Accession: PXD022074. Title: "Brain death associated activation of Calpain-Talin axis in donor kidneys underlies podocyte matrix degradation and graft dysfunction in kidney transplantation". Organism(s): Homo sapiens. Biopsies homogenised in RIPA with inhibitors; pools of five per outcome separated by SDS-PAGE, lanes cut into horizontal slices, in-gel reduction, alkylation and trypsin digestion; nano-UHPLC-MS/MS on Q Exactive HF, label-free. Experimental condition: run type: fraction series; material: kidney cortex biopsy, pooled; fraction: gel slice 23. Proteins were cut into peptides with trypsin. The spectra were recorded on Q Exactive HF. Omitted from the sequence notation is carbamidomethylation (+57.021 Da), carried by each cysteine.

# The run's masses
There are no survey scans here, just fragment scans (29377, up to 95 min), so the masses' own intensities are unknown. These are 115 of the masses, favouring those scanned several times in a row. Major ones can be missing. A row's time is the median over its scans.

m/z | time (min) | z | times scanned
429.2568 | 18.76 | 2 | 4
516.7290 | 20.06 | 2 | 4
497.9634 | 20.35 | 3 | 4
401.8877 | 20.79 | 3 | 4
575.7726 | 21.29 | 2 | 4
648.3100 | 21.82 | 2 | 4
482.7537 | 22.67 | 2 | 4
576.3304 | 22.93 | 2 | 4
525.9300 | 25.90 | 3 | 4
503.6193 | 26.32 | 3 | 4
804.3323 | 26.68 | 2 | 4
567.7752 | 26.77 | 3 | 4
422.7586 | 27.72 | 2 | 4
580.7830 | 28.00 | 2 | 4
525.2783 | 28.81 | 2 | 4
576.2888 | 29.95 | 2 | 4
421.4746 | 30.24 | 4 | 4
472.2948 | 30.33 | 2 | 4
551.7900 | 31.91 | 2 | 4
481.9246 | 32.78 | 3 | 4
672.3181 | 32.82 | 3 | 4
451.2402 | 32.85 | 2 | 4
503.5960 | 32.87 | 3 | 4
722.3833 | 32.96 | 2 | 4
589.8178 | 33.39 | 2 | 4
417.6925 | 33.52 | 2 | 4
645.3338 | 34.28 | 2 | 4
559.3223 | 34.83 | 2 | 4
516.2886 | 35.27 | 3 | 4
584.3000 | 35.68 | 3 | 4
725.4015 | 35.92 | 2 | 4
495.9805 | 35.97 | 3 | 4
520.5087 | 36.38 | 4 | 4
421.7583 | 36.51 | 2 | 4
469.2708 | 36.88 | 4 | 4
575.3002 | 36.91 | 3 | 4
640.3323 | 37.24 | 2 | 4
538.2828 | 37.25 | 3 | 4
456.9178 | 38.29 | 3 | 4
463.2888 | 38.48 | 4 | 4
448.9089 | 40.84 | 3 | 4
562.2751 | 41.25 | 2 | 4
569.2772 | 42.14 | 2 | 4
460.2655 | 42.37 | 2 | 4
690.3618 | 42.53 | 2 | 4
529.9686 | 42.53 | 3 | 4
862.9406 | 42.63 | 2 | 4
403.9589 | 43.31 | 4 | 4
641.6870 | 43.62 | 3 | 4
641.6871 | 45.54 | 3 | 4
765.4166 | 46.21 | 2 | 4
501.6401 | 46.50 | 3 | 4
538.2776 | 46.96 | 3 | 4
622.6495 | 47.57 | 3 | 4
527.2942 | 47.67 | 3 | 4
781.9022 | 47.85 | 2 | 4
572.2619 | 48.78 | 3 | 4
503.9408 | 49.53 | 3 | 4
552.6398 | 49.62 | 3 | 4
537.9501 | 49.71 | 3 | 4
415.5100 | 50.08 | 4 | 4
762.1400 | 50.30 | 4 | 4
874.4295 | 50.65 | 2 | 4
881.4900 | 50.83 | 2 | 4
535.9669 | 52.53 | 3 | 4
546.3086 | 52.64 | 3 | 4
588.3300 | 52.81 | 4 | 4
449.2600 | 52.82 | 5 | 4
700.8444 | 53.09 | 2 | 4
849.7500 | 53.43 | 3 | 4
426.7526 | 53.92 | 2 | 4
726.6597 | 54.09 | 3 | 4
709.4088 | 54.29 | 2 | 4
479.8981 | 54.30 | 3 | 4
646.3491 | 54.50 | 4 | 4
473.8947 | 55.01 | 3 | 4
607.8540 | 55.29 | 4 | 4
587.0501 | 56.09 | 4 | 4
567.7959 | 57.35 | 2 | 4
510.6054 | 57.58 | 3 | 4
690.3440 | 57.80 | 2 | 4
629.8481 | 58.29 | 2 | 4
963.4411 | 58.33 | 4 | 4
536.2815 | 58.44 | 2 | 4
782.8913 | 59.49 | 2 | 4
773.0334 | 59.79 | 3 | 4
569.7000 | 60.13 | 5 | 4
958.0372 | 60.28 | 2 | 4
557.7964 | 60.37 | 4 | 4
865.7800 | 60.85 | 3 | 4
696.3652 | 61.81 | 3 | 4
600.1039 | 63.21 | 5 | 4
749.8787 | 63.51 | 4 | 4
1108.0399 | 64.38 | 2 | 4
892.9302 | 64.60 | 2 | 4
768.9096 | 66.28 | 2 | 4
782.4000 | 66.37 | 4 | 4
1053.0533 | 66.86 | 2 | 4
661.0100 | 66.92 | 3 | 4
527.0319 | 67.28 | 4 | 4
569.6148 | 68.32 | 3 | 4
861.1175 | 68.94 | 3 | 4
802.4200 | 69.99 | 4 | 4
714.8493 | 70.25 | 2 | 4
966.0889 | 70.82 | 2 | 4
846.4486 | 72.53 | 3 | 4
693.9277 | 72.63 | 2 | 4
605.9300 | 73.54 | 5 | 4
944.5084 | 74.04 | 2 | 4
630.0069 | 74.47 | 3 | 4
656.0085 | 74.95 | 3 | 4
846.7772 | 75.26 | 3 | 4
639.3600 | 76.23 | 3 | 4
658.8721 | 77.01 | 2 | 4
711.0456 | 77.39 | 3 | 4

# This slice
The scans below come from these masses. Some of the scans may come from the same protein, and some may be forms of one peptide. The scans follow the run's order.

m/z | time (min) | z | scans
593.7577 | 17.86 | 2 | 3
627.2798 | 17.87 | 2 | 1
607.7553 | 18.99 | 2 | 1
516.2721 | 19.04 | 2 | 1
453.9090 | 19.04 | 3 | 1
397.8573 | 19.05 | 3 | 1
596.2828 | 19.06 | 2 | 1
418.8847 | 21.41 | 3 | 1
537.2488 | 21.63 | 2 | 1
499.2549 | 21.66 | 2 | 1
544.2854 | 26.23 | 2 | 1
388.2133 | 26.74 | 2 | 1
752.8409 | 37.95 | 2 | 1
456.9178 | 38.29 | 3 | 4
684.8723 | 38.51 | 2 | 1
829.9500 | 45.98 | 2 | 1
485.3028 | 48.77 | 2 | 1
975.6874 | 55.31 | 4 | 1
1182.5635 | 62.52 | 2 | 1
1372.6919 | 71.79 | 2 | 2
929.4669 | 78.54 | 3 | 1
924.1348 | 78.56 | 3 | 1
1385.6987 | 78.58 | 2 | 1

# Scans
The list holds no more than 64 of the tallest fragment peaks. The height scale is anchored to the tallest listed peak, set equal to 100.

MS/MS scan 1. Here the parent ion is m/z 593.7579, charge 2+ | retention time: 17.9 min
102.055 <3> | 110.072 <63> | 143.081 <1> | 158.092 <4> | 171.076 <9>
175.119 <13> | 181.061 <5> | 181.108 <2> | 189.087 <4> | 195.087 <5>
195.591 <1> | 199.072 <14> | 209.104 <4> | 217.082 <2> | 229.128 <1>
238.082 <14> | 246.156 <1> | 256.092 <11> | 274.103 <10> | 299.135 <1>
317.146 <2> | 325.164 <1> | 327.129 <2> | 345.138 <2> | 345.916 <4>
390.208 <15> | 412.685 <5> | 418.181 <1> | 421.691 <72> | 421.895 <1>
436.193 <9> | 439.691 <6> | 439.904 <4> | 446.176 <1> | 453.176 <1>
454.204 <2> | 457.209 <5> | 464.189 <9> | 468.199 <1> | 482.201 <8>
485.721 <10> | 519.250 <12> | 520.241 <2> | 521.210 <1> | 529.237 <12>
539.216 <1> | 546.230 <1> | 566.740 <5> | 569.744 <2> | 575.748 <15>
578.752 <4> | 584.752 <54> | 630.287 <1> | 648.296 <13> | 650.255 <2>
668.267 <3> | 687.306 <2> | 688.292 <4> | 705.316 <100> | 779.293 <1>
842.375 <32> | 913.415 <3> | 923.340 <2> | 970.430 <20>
Peptide candidates:
1) ESGAHCPLCR, firm, 99%
Protein: E3 ubiquitin-protein ligase RNF138 (RNF138, Q8WVD3)
Assignments: y1 +R 175.119, y5 705.316, y6 +H 842.375, y6++ 421.691, y7 +A 913.415, y7++ 457.209, y8 +G 970.430, y8++ 485.721, y9++ +S 529.237, b2 +ES 217.082, b3 +G 274.103, b4 +A 345.138, b5 +H 482.201, y1-NH3 158.092, y5-NH3 688.292, b2-H2O 199.072, b3-H2O 256.092, b4-H2O 327.129, b5-H2O 464.189, a1 102.055, a2 189.087, a4 317.146, a5 454.204, precursor-H2O++ 584.752, int AH-CO 181.108, int AH 209.104, H immonium 110.072

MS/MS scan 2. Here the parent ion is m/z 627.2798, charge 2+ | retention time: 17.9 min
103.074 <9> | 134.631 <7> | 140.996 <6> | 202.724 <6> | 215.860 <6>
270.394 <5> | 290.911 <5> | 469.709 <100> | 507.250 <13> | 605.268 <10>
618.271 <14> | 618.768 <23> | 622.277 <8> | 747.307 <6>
Peptide candidates:
1) VTDCRDTGSSR, good, 90%
Protein: Ribonuclease 4 (RNASE4, P34096)
Assignments: y5 507.250, y6 +D 622.277, y8++ +CR 469.709, b6 747.307, precursor-H2O++ 618.271, precursor-NH3++ 618.768

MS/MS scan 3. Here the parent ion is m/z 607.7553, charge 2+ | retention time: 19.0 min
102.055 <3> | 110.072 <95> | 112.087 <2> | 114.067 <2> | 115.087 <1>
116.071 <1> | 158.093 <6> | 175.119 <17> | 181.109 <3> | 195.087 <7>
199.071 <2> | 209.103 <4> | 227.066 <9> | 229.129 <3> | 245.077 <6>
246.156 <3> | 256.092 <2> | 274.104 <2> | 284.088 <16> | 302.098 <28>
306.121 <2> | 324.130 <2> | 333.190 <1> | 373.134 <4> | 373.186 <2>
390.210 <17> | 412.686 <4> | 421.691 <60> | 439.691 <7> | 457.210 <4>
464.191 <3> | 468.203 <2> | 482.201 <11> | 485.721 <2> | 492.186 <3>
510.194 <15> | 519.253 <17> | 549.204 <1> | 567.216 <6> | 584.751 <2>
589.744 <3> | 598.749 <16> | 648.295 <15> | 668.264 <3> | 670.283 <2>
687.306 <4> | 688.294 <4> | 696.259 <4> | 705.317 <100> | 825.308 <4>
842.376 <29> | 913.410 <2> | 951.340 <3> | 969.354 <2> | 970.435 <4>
Against scan 1, this peptide measures about 27.99 Da heavier. The peaks in common include that scan's y1, y5, y6, y6++, y7, y7++, y8 and y8++. Shifted by that mass: scan 1's b2 to 245.077, b3 to 302.098, b4 to 373.134, b5 to 510.194.
Peptide candidates:
1) ES(fo)GAHCPLCR, tentative, 60%
2) (fo)-ESGAHCPLCR, speculative, 25%
Positional isomers that this scan does not fully resolve.
Protein: E3 ubiquitin-protein ligase RNF138 (RNF138, Q8WVD3)
Assignments (best match): y1 +R 175.119, y5 705.317, y6 +H 842.376, y6++ 421.691, y7 +A 913.410, y7++ 457.210, y8 +G 970.435, y8++ 485.721, b2 +ES(fo) 245.077, b3 +G 302.098, b4 +A 373.134, b5 +H 510.194, y1-NH3 158.093, y5-NH3 688.294, b2-H2O 227.066, b3-H2O 284.088, b5-H2O 492.186, a1 102.055, a3 274.104, a5 482.201, precursor-H2O++ 598.749, int AH-CO 181.109, int AH 209.103, H immonium 110.072, R-NH3 immonium 112.087

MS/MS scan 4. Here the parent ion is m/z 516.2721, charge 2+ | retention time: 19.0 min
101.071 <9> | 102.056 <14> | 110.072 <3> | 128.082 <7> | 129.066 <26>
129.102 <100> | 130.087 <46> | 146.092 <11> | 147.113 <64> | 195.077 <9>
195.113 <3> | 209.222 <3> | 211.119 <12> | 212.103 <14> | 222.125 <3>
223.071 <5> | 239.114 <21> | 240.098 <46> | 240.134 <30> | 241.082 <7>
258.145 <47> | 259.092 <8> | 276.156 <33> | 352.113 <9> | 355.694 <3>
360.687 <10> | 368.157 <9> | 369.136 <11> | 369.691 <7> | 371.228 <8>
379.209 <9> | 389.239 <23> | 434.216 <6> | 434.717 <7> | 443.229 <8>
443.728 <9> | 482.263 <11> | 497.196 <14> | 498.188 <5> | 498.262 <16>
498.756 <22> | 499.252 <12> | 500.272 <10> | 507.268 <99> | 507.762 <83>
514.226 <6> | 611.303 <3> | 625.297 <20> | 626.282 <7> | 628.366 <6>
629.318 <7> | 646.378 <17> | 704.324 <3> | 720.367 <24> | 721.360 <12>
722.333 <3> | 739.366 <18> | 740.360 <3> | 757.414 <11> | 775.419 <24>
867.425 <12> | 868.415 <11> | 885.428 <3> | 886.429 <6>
Peptide candidates:
1) QQEEKIEK, firm, 98%
Protein: Tubulin-specific chaperone A (TBCA, O75347)
Assignments: y1 +K 147.113, y2 +E 276.156, y3 +I 389.239, y5 +EK 646.378, y6 +E 775.419, b7 885.428, y1-H2O 129.102, y1-NH3 130.087, y2-H2O 258.145, y3-H2O 371.228, y5-H2O 628.366, y6-H2O 757.414, y6-H2O++ 379.209, y7-NH3++ 443.728, b2-H2O 239.114, b2-NH3 240.098, b3-H2O 368.157, b3-NH3 369.136, b4-H2O 497.196, b4-NH3 498.188, b5-H2O 625.297, b5-NH3 626.282, b6-NH3 739.366, b6-H2O++ 369.691, b7-H2O 867.425, b7-H2O++ 434.216, a1 101.071, precursor-H2O++ 507.268, precursor-NH3++ 507.762, int EE-H2O 241.082, int EE 259.092, int EEKI 500.272, E immonium 102.056

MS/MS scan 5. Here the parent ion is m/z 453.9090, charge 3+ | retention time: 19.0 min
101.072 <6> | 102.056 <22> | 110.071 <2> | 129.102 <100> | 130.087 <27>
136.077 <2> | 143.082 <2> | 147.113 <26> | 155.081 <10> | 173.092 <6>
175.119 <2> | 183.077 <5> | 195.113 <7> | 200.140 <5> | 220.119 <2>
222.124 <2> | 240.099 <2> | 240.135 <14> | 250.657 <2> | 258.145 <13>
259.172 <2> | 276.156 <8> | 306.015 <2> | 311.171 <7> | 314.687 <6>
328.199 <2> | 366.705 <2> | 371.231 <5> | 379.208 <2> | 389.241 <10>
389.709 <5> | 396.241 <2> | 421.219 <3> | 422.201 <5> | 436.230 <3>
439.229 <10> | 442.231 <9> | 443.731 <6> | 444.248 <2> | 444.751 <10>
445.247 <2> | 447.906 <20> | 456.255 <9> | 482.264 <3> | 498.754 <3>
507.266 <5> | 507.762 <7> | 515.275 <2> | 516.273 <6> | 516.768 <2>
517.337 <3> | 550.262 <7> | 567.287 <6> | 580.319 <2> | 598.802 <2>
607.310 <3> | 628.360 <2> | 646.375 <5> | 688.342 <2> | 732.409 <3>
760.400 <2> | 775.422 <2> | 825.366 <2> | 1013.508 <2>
Relative to scan 4, this peptide measures about 328.18 Da heavier. Shared peaks include scan 4's y1, y2, y3, y5 and y6.
Peptide candidates:
1) EAKQQEEKIEK, firm, 99%
Protein: Tubulin-specific chaperone A (TBCA, O75347)
Assignments: y1 +K 147.113, y2 +E 276.156, y3 +I 389.241, y4 +K 517.337, y4++ 259.172, y5 +E 646.375, y6 +E 775.422, y8++ +QQ 516.273, y9++ +K 580.319, b7++ 422.201, b10++ +KIE 607.310, y1-H2O 129.102, y1-NH3 130.087, y2-H2O 258.145, y3-H2O 371.231, y4-NH3++ 250.657, y5-H2O 628.360, y5-H2O++ 314.687, y6-H2O++ 379.208, y7-NH3++ 443.731, y8-H2O++ 507.266, y8-NH3++ 507.762, b2-H2O 183.077, b3-H2O 311.171, b4-H2O 439.229, b4-H2O++ 220.119, b5-H2O 567.287, b7-H2O 825.366, b10-NH3++ 598.802, a1 102.056, a2 173.092, precursor-H2O+++ 447.906, int AK 200.140, int AKQ 328.199, int AKQQ 456.255, Q immonium 101.072

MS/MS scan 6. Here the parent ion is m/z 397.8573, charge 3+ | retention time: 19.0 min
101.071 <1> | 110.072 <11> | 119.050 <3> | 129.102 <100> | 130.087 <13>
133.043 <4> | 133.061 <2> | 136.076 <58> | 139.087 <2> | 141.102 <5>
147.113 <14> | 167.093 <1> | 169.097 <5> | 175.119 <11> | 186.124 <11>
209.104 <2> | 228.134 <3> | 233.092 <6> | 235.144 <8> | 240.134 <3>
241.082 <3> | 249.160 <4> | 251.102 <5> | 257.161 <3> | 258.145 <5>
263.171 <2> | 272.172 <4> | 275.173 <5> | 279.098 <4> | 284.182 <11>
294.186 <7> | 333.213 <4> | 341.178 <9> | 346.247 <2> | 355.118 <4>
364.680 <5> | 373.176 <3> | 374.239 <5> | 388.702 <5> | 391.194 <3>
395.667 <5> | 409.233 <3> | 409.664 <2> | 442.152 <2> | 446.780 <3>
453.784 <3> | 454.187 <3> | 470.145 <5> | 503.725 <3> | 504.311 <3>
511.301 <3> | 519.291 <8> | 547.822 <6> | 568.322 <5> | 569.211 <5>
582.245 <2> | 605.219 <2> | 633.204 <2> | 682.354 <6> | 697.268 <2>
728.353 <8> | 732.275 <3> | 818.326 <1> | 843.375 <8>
Peptide candidates:
1) GKYDCGHVQK, firm, 99%
Protein: Small ribosomal subunit protein uS12m (MRPS12, O15235)
Assignments: y1 +K 147.113, y2 +Q 275.173, y3 +V 374.239, y4 +H 511.301, y5 +G 568.322, y6 +C 728.353, y6++ 364.680, y7 +D 843.375, y8++ +Y 503.725, b2 +GK 186.124, b7 818.326, b7++ 409.664, y1-H2O 129.102, y1-NH3 130.087, y2-H2O 257.161, y2-NH3 258.145, b2-NH3 169.097, int CGH 355.118, int CGHV 454.187, int DCGH 470.145, Q immonium 101.071, H immonium 110.072, C(cam) immonium 133.043, Y immonium 136.076

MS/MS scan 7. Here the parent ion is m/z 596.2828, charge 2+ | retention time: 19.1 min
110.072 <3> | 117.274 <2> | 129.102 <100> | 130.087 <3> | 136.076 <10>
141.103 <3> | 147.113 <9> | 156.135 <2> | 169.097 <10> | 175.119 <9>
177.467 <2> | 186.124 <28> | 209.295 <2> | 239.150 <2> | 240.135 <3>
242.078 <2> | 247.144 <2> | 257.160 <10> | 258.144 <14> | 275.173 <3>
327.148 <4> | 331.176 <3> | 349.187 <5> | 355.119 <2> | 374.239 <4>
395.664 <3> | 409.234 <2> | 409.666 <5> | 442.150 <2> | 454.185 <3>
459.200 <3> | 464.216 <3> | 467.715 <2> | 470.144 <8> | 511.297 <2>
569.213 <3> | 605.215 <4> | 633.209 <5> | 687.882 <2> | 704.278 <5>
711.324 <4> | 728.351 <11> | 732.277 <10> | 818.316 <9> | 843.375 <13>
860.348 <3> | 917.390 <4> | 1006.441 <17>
Same neutral mass as scan 6, in a different charge state and at about the same time. Recurring here: scan 6's b7, b7++, y1, y2, y3, y4, y6 and y7.
Peptide candidates:
1) GKYDCGHVQK, firm, 99%
Protein: Small ribosomal subunit protein uS12m (MRPS12, O15235)
Assignments: y1 +K 147.113, y2 +Q 275.173, y3 +V 374.239, y4 +H 511.297, y6 +CG 728.351, y7 +D 843.375, y8 +Y 1006.441, b2 +GK 186.124, b3 +Y 349.187, b4 +D 464.216, b7 +CGH 818.316, b7++ 409.666, b8 +V 917.390, b8++ 459.200, y1-H2O 129.102, y1-NH3 130.087, y2-H2O 257.160, y2-NH3 258.144, y6-NH3 711.324, b2-NH3 169.097, b3-H2O 331.176, int CGH 355.119, int CGHV 454.185, int DCGH 470.144, H immonium 110.072, Y immonium 136.076

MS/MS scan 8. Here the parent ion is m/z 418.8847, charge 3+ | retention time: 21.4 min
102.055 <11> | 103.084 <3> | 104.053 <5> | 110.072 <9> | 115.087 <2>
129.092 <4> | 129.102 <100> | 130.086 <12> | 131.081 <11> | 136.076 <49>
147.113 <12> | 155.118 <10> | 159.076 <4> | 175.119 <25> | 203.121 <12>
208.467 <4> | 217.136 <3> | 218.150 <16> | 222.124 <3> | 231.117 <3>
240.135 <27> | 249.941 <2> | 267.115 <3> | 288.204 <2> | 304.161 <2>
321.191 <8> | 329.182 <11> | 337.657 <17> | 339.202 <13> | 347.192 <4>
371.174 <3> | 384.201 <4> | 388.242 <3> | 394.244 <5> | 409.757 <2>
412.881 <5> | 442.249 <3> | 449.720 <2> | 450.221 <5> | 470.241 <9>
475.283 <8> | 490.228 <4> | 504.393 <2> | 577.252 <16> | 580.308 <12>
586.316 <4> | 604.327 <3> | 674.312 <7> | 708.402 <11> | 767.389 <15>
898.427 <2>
Peptide candidates:
1) EKVMYEKEAK, firm, 99%
Protein: Tubulin-specific chaperone A (TBCA, O75347)
Assignments: y1 +K 147.113, y2 +A 218.150, y3 +E 347.192, y4 +K 475.283, y5 +E 604.327, y6 +Y 767.389, y6++ 384.201, y7 +M 898.427, y7++ 449.720, y1-H2O 129.102, y1-NH3 130.086, y3-H2O 329.182, y5-H2O 586.316, b2-H2O 240.135, b3-H2O 339.202, b4-H2O 470.241, a1 102.055, precursor-H2O+++ 412.881, int VM-CO 203.121, int VM 231.117, M immonium 104.053, Y immonium 136.076

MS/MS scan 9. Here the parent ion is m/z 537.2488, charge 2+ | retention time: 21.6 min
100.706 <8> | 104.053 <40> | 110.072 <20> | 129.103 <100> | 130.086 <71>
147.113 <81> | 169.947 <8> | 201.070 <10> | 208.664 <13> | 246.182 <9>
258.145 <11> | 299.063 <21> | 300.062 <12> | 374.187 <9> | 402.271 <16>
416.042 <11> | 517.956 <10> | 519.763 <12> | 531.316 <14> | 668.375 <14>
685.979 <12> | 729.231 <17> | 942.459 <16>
Peptide candidates:
1) MNCHEGVVK, firm, 99%
Protein: Ribonuclease 4 (RNASE4, P34096)
Assignments: y1 +K 147.113, y2 +V 246.182, y4 +GV 402.271, y5 +E 531.316, y6 +H 668.375, y8 +NC 942.459, b6 729.231, y1-H2O 129.103, y1-NH3 130.086, M immonium 104.053, H immonium 110.072

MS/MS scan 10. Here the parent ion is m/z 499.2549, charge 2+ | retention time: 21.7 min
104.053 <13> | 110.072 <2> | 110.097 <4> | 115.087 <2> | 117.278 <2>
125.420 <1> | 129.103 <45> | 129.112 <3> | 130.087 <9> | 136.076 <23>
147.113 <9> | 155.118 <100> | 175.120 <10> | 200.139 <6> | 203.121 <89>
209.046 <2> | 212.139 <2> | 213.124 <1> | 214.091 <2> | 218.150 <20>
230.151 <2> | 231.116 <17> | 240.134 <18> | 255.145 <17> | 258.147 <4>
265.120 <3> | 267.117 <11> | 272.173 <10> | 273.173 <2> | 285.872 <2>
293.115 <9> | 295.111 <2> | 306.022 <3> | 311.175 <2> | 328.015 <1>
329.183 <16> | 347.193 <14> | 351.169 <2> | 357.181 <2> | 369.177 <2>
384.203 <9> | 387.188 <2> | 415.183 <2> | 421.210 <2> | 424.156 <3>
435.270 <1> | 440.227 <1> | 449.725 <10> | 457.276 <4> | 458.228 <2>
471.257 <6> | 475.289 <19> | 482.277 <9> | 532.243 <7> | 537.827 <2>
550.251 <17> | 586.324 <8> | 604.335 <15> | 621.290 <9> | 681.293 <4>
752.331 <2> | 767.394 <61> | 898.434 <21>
Against scan 8, the neutral mass is about 257.14 Da lighter. Recurring here: that scan's y2, y3, y4, y5, y6, y6++, y7 and y7++.
Peptide candidates:
1) VMYEKEAK, firm, 99%
Protein: Tubulin-specific chaperone A (TBCA, O75347)
Assignments: y1 +K 147.113, y2 +A 218.150, y3 +E 347.193, y4 +K 475.289, y5 +E 604.335, y6 +Y 767.394, y6++ 384.203, y7 +M 898.434, y7++ 449.725, b2 +VM 231.116, y1-H2O 129.103, y1-NH3 130.087, y2-H2O 200.139, y3-H2O 329.183, y4-H2O 457.276, y5-H2O 586.324, a2 203.121, int EK-CO 230.151, int EK-H2O 240.134, int EK 258.147, int YE-CO 265.120, int MY-CO 267.117, int YE 293.115, int MY 295.111, int EKE-H2O 369.177, int EKE 387.188, int YEK 421.210, int MYE 424.156, int EKEA 458.228, int YEKE 550.251, M immonium 104.053, Y immonium 136.076

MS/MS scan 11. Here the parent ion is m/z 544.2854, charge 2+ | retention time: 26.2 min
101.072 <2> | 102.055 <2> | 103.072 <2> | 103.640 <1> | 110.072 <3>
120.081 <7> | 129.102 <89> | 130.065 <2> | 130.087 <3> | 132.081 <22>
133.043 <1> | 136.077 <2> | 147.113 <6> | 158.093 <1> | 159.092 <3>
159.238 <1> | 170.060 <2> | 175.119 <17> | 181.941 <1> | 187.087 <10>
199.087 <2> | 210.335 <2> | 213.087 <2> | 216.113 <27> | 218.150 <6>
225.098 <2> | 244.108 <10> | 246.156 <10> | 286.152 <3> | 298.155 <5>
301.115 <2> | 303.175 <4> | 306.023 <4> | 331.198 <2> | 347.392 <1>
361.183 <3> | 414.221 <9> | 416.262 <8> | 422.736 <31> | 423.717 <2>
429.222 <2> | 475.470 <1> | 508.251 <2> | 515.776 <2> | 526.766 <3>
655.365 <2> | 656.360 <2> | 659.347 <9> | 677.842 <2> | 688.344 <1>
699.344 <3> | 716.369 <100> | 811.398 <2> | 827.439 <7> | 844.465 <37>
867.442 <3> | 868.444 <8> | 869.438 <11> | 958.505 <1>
Peptide candidates:
1) GWKGNELQR, firm, 99%
Protein: Large ribosomal subunit protein mL51 (MRPL51, Q4U2R6)
Assignments: y1 +R 175.119, y2 +Q 303.175, y3 +L 416.262, y5 +NE 659.347, y6 +G 716.369, y7 +K 844.465, y7++ 422.736, y8++ +W 515.776, b2 +GW 244.108, b4 +KG 429.222, y1-NH3 158.093, y2-NH3 286.152, y6-NH3 699.344, y7-NH3 827.439, y7-NH3++ 414.221, a2 216.113, int GNE 301.115, Q immonium 101.072, E immonium 102.055, W immonium 159.092

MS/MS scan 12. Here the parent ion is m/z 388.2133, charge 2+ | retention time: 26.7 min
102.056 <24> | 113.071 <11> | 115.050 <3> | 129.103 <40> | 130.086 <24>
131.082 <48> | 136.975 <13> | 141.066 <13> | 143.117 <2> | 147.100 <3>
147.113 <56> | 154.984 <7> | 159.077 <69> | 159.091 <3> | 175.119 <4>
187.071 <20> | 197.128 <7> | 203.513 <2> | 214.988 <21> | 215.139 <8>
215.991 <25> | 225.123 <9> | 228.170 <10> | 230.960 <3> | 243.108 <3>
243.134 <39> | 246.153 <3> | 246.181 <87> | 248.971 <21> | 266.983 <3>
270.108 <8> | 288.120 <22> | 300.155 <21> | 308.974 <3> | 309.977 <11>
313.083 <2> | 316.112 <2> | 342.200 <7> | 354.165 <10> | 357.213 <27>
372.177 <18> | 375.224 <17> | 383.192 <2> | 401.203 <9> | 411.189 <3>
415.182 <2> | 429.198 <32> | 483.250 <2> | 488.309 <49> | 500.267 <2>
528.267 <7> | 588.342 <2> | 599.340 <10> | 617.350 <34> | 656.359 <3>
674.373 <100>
Peptide candidates:
1) TGELEVK, firm, 99%
Protein: Galectin-2 (LGALS2, P05162)
Assignments: y1 +K 147.113, y2 +V 246.181, y3 +E 375.224, y4 +L 488.309, y5 +E 617.350, y6 +G 674.373, b2 +TG 159.077, b3 +E 288.120, b4 +L 401.203, y1-H2O 129.103, y1-NH3 130.086, y2-H2O 228.170, y3-H2O 357.213, y5-H2O 599.340, y6-H2O 656.359, b2-H2O 141.066, b3-H2O 270.108, b4-H2O 383.192, a2 131.082, int GE 187.071, int EL-CO 215.139, int EL-H2O 225.123, int EL 243.134, int GEL 300.155, int LEV 342.200, int ELE-H2O 354.165, int ELE 372.177, int GELE 429.198, E immonium 102.056

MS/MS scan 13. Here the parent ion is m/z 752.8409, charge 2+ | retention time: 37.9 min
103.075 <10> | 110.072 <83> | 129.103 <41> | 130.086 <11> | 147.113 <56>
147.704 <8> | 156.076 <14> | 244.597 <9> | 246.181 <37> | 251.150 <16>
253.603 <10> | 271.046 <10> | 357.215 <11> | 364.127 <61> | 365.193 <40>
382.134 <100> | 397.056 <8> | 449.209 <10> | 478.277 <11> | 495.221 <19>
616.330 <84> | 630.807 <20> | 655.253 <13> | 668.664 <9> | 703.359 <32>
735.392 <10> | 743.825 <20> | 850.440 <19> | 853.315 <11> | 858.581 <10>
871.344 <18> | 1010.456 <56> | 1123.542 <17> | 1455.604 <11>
Peptide candidates:
1) EDHLCFSPGSEVK, firm, 99%
Protein: Galectin-2 (LGALS2, P05162)
Assignments: y1 +K 147.113, y2 +V 246.181, y6 616.330, y7 +S 703.359, y8 +F 850.440, y9 +C 1010.456, y10 +L 1123.542, y11++ +H 630.807, b3 +EDH 382.134, b4 +L 495.221, b5 +C 655.253, y1-H2O 129.103, y1-NH3 130.086, y3-H2O 357.215, b3-H2O 364.127, b7-H2O 871.344, precursor-H2O++ 743.825, int HL 251.150, H immonium 110.072

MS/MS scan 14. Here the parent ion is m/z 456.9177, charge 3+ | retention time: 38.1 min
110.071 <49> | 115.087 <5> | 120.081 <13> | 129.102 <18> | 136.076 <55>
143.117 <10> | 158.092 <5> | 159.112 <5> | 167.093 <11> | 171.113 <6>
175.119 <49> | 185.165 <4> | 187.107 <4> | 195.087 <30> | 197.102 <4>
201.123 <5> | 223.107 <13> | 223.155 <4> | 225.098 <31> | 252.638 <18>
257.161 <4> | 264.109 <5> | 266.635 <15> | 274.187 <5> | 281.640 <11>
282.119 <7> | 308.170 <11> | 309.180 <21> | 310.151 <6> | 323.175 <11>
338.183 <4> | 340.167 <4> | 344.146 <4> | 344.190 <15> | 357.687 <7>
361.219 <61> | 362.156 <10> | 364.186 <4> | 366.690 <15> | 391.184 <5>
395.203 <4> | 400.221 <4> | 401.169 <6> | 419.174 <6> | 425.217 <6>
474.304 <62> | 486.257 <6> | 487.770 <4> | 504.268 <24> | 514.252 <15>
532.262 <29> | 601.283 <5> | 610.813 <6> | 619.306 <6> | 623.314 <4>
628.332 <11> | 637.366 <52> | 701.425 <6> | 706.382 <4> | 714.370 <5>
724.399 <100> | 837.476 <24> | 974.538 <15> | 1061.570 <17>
Peptide candidates:
1) LGHSHLSYLSVR, firm, 99%
Protein: Galectin-2 (LGALS2, P05162)
Assignments: y1 +R 175.119, y2 +V 274.187, y3 +S 361.219, y4 +L 474.304, y5 +Y 637.366, y6 +S 724.399, y7 +L 837.476, y8 +H 974.538, y8++ 487.770, y9 +S 1061.570, y11++ +GH 628.332, b2 +LG 171.113, b3 +H 308.170, b4 +S 395.203, b5 +H 532.262, b5++ 266.635, b6++ +L 323.175, b7++ +S 366.690, y1-NH3 158.092, y2-NH3 257.161, y3-NH3 344.190, y6-H2O 706.382, b5-H2O 514.252, b7-H2O 714.370, b7-H2O++ 357.687, a2 143.117, a5 504.268, int SV-CO 159.112, int GH-CO 167.093, int SV 187.107, int GH 195.087, int HS-CO 197.102, int LS 201.123, int HS 225.098, int GHS-H2O 264.109, int GHS 282.119, int SHL 338.183, int HSH-H2O 344.146, int HSH 362.156, int LSY 364.186, int SHLS 425.217, H immonium 110.071, Y immonium 136.076

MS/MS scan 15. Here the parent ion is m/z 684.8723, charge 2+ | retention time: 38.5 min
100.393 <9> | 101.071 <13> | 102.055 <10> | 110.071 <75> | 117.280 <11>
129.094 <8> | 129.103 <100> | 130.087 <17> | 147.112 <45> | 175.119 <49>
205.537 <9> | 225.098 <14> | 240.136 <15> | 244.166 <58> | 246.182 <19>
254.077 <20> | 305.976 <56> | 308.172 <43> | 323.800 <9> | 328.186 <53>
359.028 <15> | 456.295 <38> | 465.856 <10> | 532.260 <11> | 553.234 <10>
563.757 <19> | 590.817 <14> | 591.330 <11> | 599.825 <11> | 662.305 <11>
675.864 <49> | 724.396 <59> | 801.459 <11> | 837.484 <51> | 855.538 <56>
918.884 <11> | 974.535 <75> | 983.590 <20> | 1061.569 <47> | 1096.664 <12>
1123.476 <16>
Same neutral mass as scan 14, in a different charge state and at about the same time. Recurring here: scan 14's b3, b5, y1, y6, y7, y8 and y9.
Peptide candidates:
1) LGHSHLSYLSVR, firm, 99%
Protein: Galectin-2 (LGALS2, P05162)
Assignments: y1 +R 175.119, y6 724.396, y7 +L 837.484, y8 +H 974.535, y9 +S 1061.569, y10++ +H 599.825, b3 +LGH 308.172, b5 +SH 532.260, y4-H2O 456.295, y10-H2O++ 590.817, precursor-H2O++ 675.864, int HS 225.098, H immonium 110.071

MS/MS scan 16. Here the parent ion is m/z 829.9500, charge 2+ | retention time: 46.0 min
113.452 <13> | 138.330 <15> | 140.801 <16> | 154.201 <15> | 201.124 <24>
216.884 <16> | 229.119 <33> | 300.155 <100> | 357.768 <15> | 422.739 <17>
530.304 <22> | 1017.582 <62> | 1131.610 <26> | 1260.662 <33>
Peptide candidates:
1) DLAVENPVKYQGLGR, good, 90%
Protein: Mitochondrial chaperone BCS1 (BCS1L, Q9Y276)
Assignments: y5 530.304, y9 1017.582, y10 +N 1131.610, y11 +E 1260.662, b2 +DL 229.119, b3 +A 300.155, a2 201.124

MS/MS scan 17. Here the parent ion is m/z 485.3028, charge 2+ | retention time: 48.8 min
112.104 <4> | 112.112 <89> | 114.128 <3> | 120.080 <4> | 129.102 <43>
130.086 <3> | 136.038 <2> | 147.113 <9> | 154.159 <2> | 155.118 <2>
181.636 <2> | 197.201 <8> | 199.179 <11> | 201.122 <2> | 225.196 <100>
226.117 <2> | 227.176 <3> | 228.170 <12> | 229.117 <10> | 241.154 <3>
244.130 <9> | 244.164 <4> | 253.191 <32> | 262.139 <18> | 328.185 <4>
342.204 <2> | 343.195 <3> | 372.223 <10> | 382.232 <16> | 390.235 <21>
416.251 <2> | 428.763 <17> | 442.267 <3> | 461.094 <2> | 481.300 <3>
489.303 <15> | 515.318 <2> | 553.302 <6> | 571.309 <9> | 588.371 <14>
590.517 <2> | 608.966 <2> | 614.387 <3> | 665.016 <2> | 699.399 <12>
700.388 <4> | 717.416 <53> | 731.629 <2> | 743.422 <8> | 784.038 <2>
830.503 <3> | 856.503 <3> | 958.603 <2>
Peptide candidates:
1) (+26)-ILEVVKDK, fair, 75%
Protein: Cytochrome c oxidase subunit 5A, mitochondrial (COX5A, P20674), if the peptide is right
Assignments: y1 +K 147.113, y2 +D 262.139, y3 +K 390.235, y4 +V 489.303, y5 +V 588.371, y6 +E 717.416, y7 +L 830.503, b2 +(+26)-IL 253.191, b3 +E 382.232, b4 +V 481.300, y1-H2O 129.102, y1-NH3 130.086, y2-H2O 244.130, y3-H2O 372.223, y6-H2O 699.399, y6-NH3 700.388, a1 112.112, a2 225.196, int EV-CO 201.122, int VK 228.170, int EV 229.117, int EVV 328.185, int LEV 342.204, int VKD 343.195, int VVKD 442.267

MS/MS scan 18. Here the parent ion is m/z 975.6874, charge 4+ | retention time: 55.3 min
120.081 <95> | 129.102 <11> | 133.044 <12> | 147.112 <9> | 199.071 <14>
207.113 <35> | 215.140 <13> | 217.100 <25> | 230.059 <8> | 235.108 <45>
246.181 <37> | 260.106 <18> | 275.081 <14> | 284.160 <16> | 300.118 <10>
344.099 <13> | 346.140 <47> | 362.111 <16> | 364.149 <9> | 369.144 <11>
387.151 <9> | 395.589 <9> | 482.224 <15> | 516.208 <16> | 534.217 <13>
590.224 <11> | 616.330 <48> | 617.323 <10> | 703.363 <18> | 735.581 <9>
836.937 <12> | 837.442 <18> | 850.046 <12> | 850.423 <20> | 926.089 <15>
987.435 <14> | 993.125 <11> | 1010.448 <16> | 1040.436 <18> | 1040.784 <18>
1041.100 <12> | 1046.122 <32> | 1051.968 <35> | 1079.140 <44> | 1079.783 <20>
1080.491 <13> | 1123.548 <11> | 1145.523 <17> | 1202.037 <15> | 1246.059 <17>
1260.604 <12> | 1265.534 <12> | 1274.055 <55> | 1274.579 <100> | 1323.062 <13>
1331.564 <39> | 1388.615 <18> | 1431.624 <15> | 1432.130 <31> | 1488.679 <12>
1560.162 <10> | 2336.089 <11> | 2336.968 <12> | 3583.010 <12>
Compared with scan 13, the neutral mass is about 2395.05 Da heavier. Recurring here: that scan's y1, y2, y6, y7, y8, y9 and y10.
Peptide candidates:
1) FSESTIVCNSLDGSNWGQEQREDHLCFSPGSEVK, firm, 99%
Protein: Galectin-2 (LGALS2, P05162)
Assignments: y1 +K 147.112, y2 +V 246.181, y6 616.330, y7 +S 703.363, y8 +F 850.423, y9 +C 1010.448, y10 +L 1123.548, y11 +H 1260.604, y18++ 1051.968, y20++ +NW 1202.037, y22++ +GS 1274.055, y23++ +D 1331.564, y25++ +SL 1431.624, y26++ +N 1488.679, y27+++ +C 1046.122, y28+++ +V 1079.140, b2 +FS 235.108, b3 +E 364.149, y1-H2O 129.102, y22-NH3++ 1265.534, y23-NH3++ 1323.062, y27-NH3++ 1560.162, b2-H2O 217.100, b3-H2O 346.140, b5-H2O 534.217, a2 207.113, int TI 215.140, int VC 260.106, int CN 275.081, int CNS-H2O 344.099, int CNS 362.111, F immonium 120.081, C(cam) immonium 133.044, y25++ isotope 1432.130

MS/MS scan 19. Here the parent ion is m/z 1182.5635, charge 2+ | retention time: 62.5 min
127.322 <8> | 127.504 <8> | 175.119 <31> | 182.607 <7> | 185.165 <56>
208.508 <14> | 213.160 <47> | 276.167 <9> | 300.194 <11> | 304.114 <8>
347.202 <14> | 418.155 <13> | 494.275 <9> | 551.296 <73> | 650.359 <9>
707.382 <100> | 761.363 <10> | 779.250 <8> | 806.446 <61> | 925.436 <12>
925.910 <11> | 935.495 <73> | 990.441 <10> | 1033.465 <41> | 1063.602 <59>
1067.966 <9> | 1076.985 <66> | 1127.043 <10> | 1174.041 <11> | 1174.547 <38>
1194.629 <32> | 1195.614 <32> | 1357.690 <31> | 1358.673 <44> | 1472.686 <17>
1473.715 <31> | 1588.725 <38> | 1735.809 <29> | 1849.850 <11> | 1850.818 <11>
Peptide candidates:
1) LVSSENFDDYMKEVGVGFATR, firm, 99%
Protein: Fatty acid-binding protein, adipocyte (FABP4, P15090)
Assignments: y1 +R 175.119, y2 +T 276.167, y3 +A 347.202, y4 +F 494.275, y5 +G 551.296, y6 +V 650.359, y7 +G 707.382, y8 +V 806.446, y9 +E 935.495, y10 +K 1063.602, y11 +M 1194.629, y12 +Y 1357.690, b2 +LV 213.160, b3 +S 300.194, y19-NH3++ 1067.966, a2 185.165, precursor-NH3++ 1174.041, int SSE 304.114, int SSEN 418.155

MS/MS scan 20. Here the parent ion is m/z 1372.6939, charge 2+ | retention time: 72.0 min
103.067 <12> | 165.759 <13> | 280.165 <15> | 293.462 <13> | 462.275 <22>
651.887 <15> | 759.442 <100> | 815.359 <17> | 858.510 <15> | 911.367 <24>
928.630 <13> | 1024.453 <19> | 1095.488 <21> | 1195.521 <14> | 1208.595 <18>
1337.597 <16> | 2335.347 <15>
Peptide candidates:
1) VDIDDHTDLAIEYEVSAVPTVLAMK, good, 90%
Protein: Thioredoxin, mitochondrial (TXN2, Q99757)
Assignments: y4 462.275, y7 +PTV 759.442, y8 +V 858.510, b8 911.367, b9 +L 1024.453, b10 +A 1095.488, b11 +I 1208.595, b12 +E 1337.597, b14++ +YE 815.359

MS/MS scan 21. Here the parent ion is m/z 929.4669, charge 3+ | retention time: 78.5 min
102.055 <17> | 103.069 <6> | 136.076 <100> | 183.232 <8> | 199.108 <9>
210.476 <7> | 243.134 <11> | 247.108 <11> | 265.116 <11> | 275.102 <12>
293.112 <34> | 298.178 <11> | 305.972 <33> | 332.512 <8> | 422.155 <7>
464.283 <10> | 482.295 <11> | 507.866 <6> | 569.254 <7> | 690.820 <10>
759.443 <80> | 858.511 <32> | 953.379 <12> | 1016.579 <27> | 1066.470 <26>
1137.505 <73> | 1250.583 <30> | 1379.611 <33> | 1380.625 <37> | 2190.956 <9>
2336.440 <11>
Peptide candidates: unknown

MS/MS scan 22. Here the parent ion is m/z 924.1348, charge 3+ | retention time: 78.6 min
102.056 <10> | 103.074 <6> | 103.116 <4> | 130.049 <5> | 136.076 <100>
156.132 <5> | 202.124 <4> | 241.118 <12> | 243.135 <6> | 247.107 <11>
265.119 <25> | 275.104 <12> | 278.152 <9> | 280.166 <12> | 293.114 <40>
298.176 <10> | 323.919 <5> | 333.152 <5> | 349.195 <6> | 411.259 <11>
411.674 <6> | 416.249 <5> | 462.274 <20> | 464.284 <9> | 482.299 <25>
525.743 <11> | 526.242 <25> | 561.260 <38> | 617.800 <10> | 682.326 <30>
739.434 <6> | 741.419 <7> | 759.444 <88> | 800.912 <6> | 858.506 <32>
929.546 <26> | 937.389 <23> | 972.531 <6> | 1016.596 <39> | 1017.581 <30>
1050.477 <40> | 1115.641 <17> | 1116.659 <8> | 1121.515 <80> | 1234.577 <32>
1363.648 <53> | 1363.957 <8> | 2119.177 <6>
Against scan 20, this peptide measures about 26.01 Da heavier. The peaks in common include scan 20's y4, y7 and y8. Shifted by that mass: scan 20's b8 to 937.389, b9 to 1050.477, b10 to 1121.515, b11 to 1234.577.
Peptide candidates:
1) (+26)-VDIDDHTDLAIEYEVSAVPTVLAMK, fair, 65%
Protein: Thioredoxin, mitochondrial (TXN2, Q99757), if the peptide is right
Assignments: y2 +MK 278.152, y3 +A 349.195, y4 +L 462.274, y7 +PTV 759.444, y8 +V 858.506, y9 +A 929.546, y10 +S 1016.596, y11 +V 1115.641, b2 +(+26)-VD 241.118, b8 937.389, b9 +L 1050.477, b9++ 525.743, b10 +A 1121.515, b10++ 561.260, b11 +I 1234.577, b11++ 617.800, b12 +E 1363.648, b12++ 682.326, y7-H2O 741.419, int IE 243.135, int EY-CO 265.119, int EY-H2O 275.104, int VPT-H2O 280.166, int EY 293.114, int VPT 298.176, int PTVL 411.259, int PTVLA 482.299, E immonium 102.056, Y immonium 136.076

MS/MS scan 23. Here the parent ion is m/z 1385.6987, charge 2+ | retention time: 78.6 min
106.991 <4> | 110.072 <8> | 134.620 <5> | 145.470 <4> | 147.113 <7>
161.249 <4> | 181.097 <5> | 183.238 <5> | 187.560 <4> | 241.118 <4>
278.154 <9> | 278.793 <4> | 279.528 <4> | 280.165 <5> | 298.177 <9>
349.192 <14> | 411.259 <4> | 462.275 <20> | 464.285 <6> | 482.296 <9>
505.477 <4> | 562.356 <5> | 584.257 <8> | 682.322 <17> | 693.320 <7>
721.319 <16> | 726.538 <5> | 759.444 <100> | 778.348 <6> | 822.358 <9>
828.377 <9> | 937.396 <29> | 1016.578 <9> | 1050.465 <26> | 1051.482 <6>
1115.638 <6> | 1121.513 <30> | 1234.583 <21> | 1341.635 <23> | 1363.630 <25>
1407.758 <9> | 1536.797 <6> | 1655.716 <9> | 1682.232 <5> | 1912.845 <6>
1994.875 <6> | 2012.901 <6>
Relative to scan 20, this peptide measures about 26.01 Da heavier. Recurring here: that scan's y4 and y7. Moved by the same mass: that scan's b8 to 937.396, b9 to 1050.465, b10 to 1121.513, b11 to 1234.583, b12 to 1363.630.
Peptide candidates:
1) (+26)-VDIDDHTDLAIEYEVSAVPTVLAMK, good, 85%
Protein: Thioredoxin, mitochondrial (TXN2, Q99757)
Assignments: y1 +K 147.113, y2 +M 278.154, y3 +A 349.192, y4 +L 462.275, y7 +PTV 759.444, y10 +SAV 1016.578, y11 +V 1115.638, y13 +YE 1407.758, y14 +E 1536.797, b2 +(+26)-VD 241.118, b5 +IDD 584.257, b6 +H 721.319, b7 +T 822.358, b8 +D 937.396, b9 +L 1050.465, b10 +A 1121.513, b11 +I 1234.583, b12 +E 1363.630, b12++ 682.322, b14++ +YE 828.377, a6 693.320, int VPT-H2O 280.165, int VPT 298.177, int PTVL 411.259, int PTVLA 482.296, H immonium 110.072

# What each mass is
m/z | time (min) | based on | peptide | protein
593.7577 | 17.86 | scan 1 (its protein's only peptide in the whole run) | ESGAHCPLCR | RNF138 (rests on one peptide)
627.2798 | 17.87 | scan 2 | VTDCRDTGSSR | RNASE4
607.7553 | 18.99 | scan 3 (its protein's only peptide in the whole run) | ES(fo)GAHCPLCR (site uncertain) | RNF138 (rests on one peptide)
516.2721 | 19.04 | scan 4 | QQEEKIEK | TBCA
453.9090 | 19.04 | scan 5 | EAKQQEEKIEK | TBCA
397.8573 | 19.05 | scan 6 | GKYDCGHVQK | MRPS12
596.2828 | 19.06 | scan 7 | GKYDCGHVQK | MRPS12
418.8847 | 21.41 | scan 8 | EKVMYEKEAK | TBCA
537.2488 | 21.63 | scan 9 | MNCHEGVVK | RNASE4
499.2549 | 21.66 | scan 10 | VMYEKEAK | TBCA
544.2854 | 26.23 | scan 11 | GWKGNELQR | MRPL51
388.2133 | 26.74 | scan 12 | TGELEVK | LGALS2
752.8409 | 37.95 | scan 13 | EDHLCFSPGSEVK | LGALS2
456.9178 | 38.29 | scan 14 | LGHSHLSYLSVR | LGALS2
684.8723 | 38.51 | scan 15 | LGHSHLSYLSVR | LGALS2
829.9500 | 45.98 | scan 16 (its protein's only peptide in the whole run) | DLAVENPVKYQGLGR | BCS1L (rests on one peptide)
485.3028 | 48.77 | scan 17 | (+26)-ILEVVKDK (uncertain) | COX5A, if the peptide is right
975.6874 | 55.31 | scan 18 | FSESTIVCNSLDGSNWGQEQREDHLCFSPGSEVK | LGALS2
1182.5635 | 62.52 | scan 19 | LVSSENFDDYMKEVGVGFATR | FABP4
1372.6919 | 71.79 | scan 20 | VDIDDHTDLAIEYEVSAVPTVLAMK | TXN2
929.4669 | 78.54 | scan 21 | unassigned | -
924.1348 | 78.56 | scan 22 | (+26)-VDIDDHTDLAIEYEVSAVPTVLAMK (uncertain) | TXN2, if the peptide is right
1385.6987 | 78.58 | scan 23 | (+26)-VDIDDHTDLAIEYEVSAVPTVLAMK | TXN2

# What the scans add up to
- Scans 2 and 9: 2 peptides of Ribonuclease 4 (RNASE4, P34096). These scans cover residues 97-116 of its 147 residues.
- Scans 4, 5, 8 and 10: 4 peptides of Tubulin-specific chaperone A (TBCA, O75347). These scans cover residues 22-39 of its 108 residues.
- Scans 12, 13, 14, 15 and 18: 4 peptides of Galectin-2 (LGALS2, P05162). These scans cover residues 2-8, 50-83 and 109-120 of its 132 residues.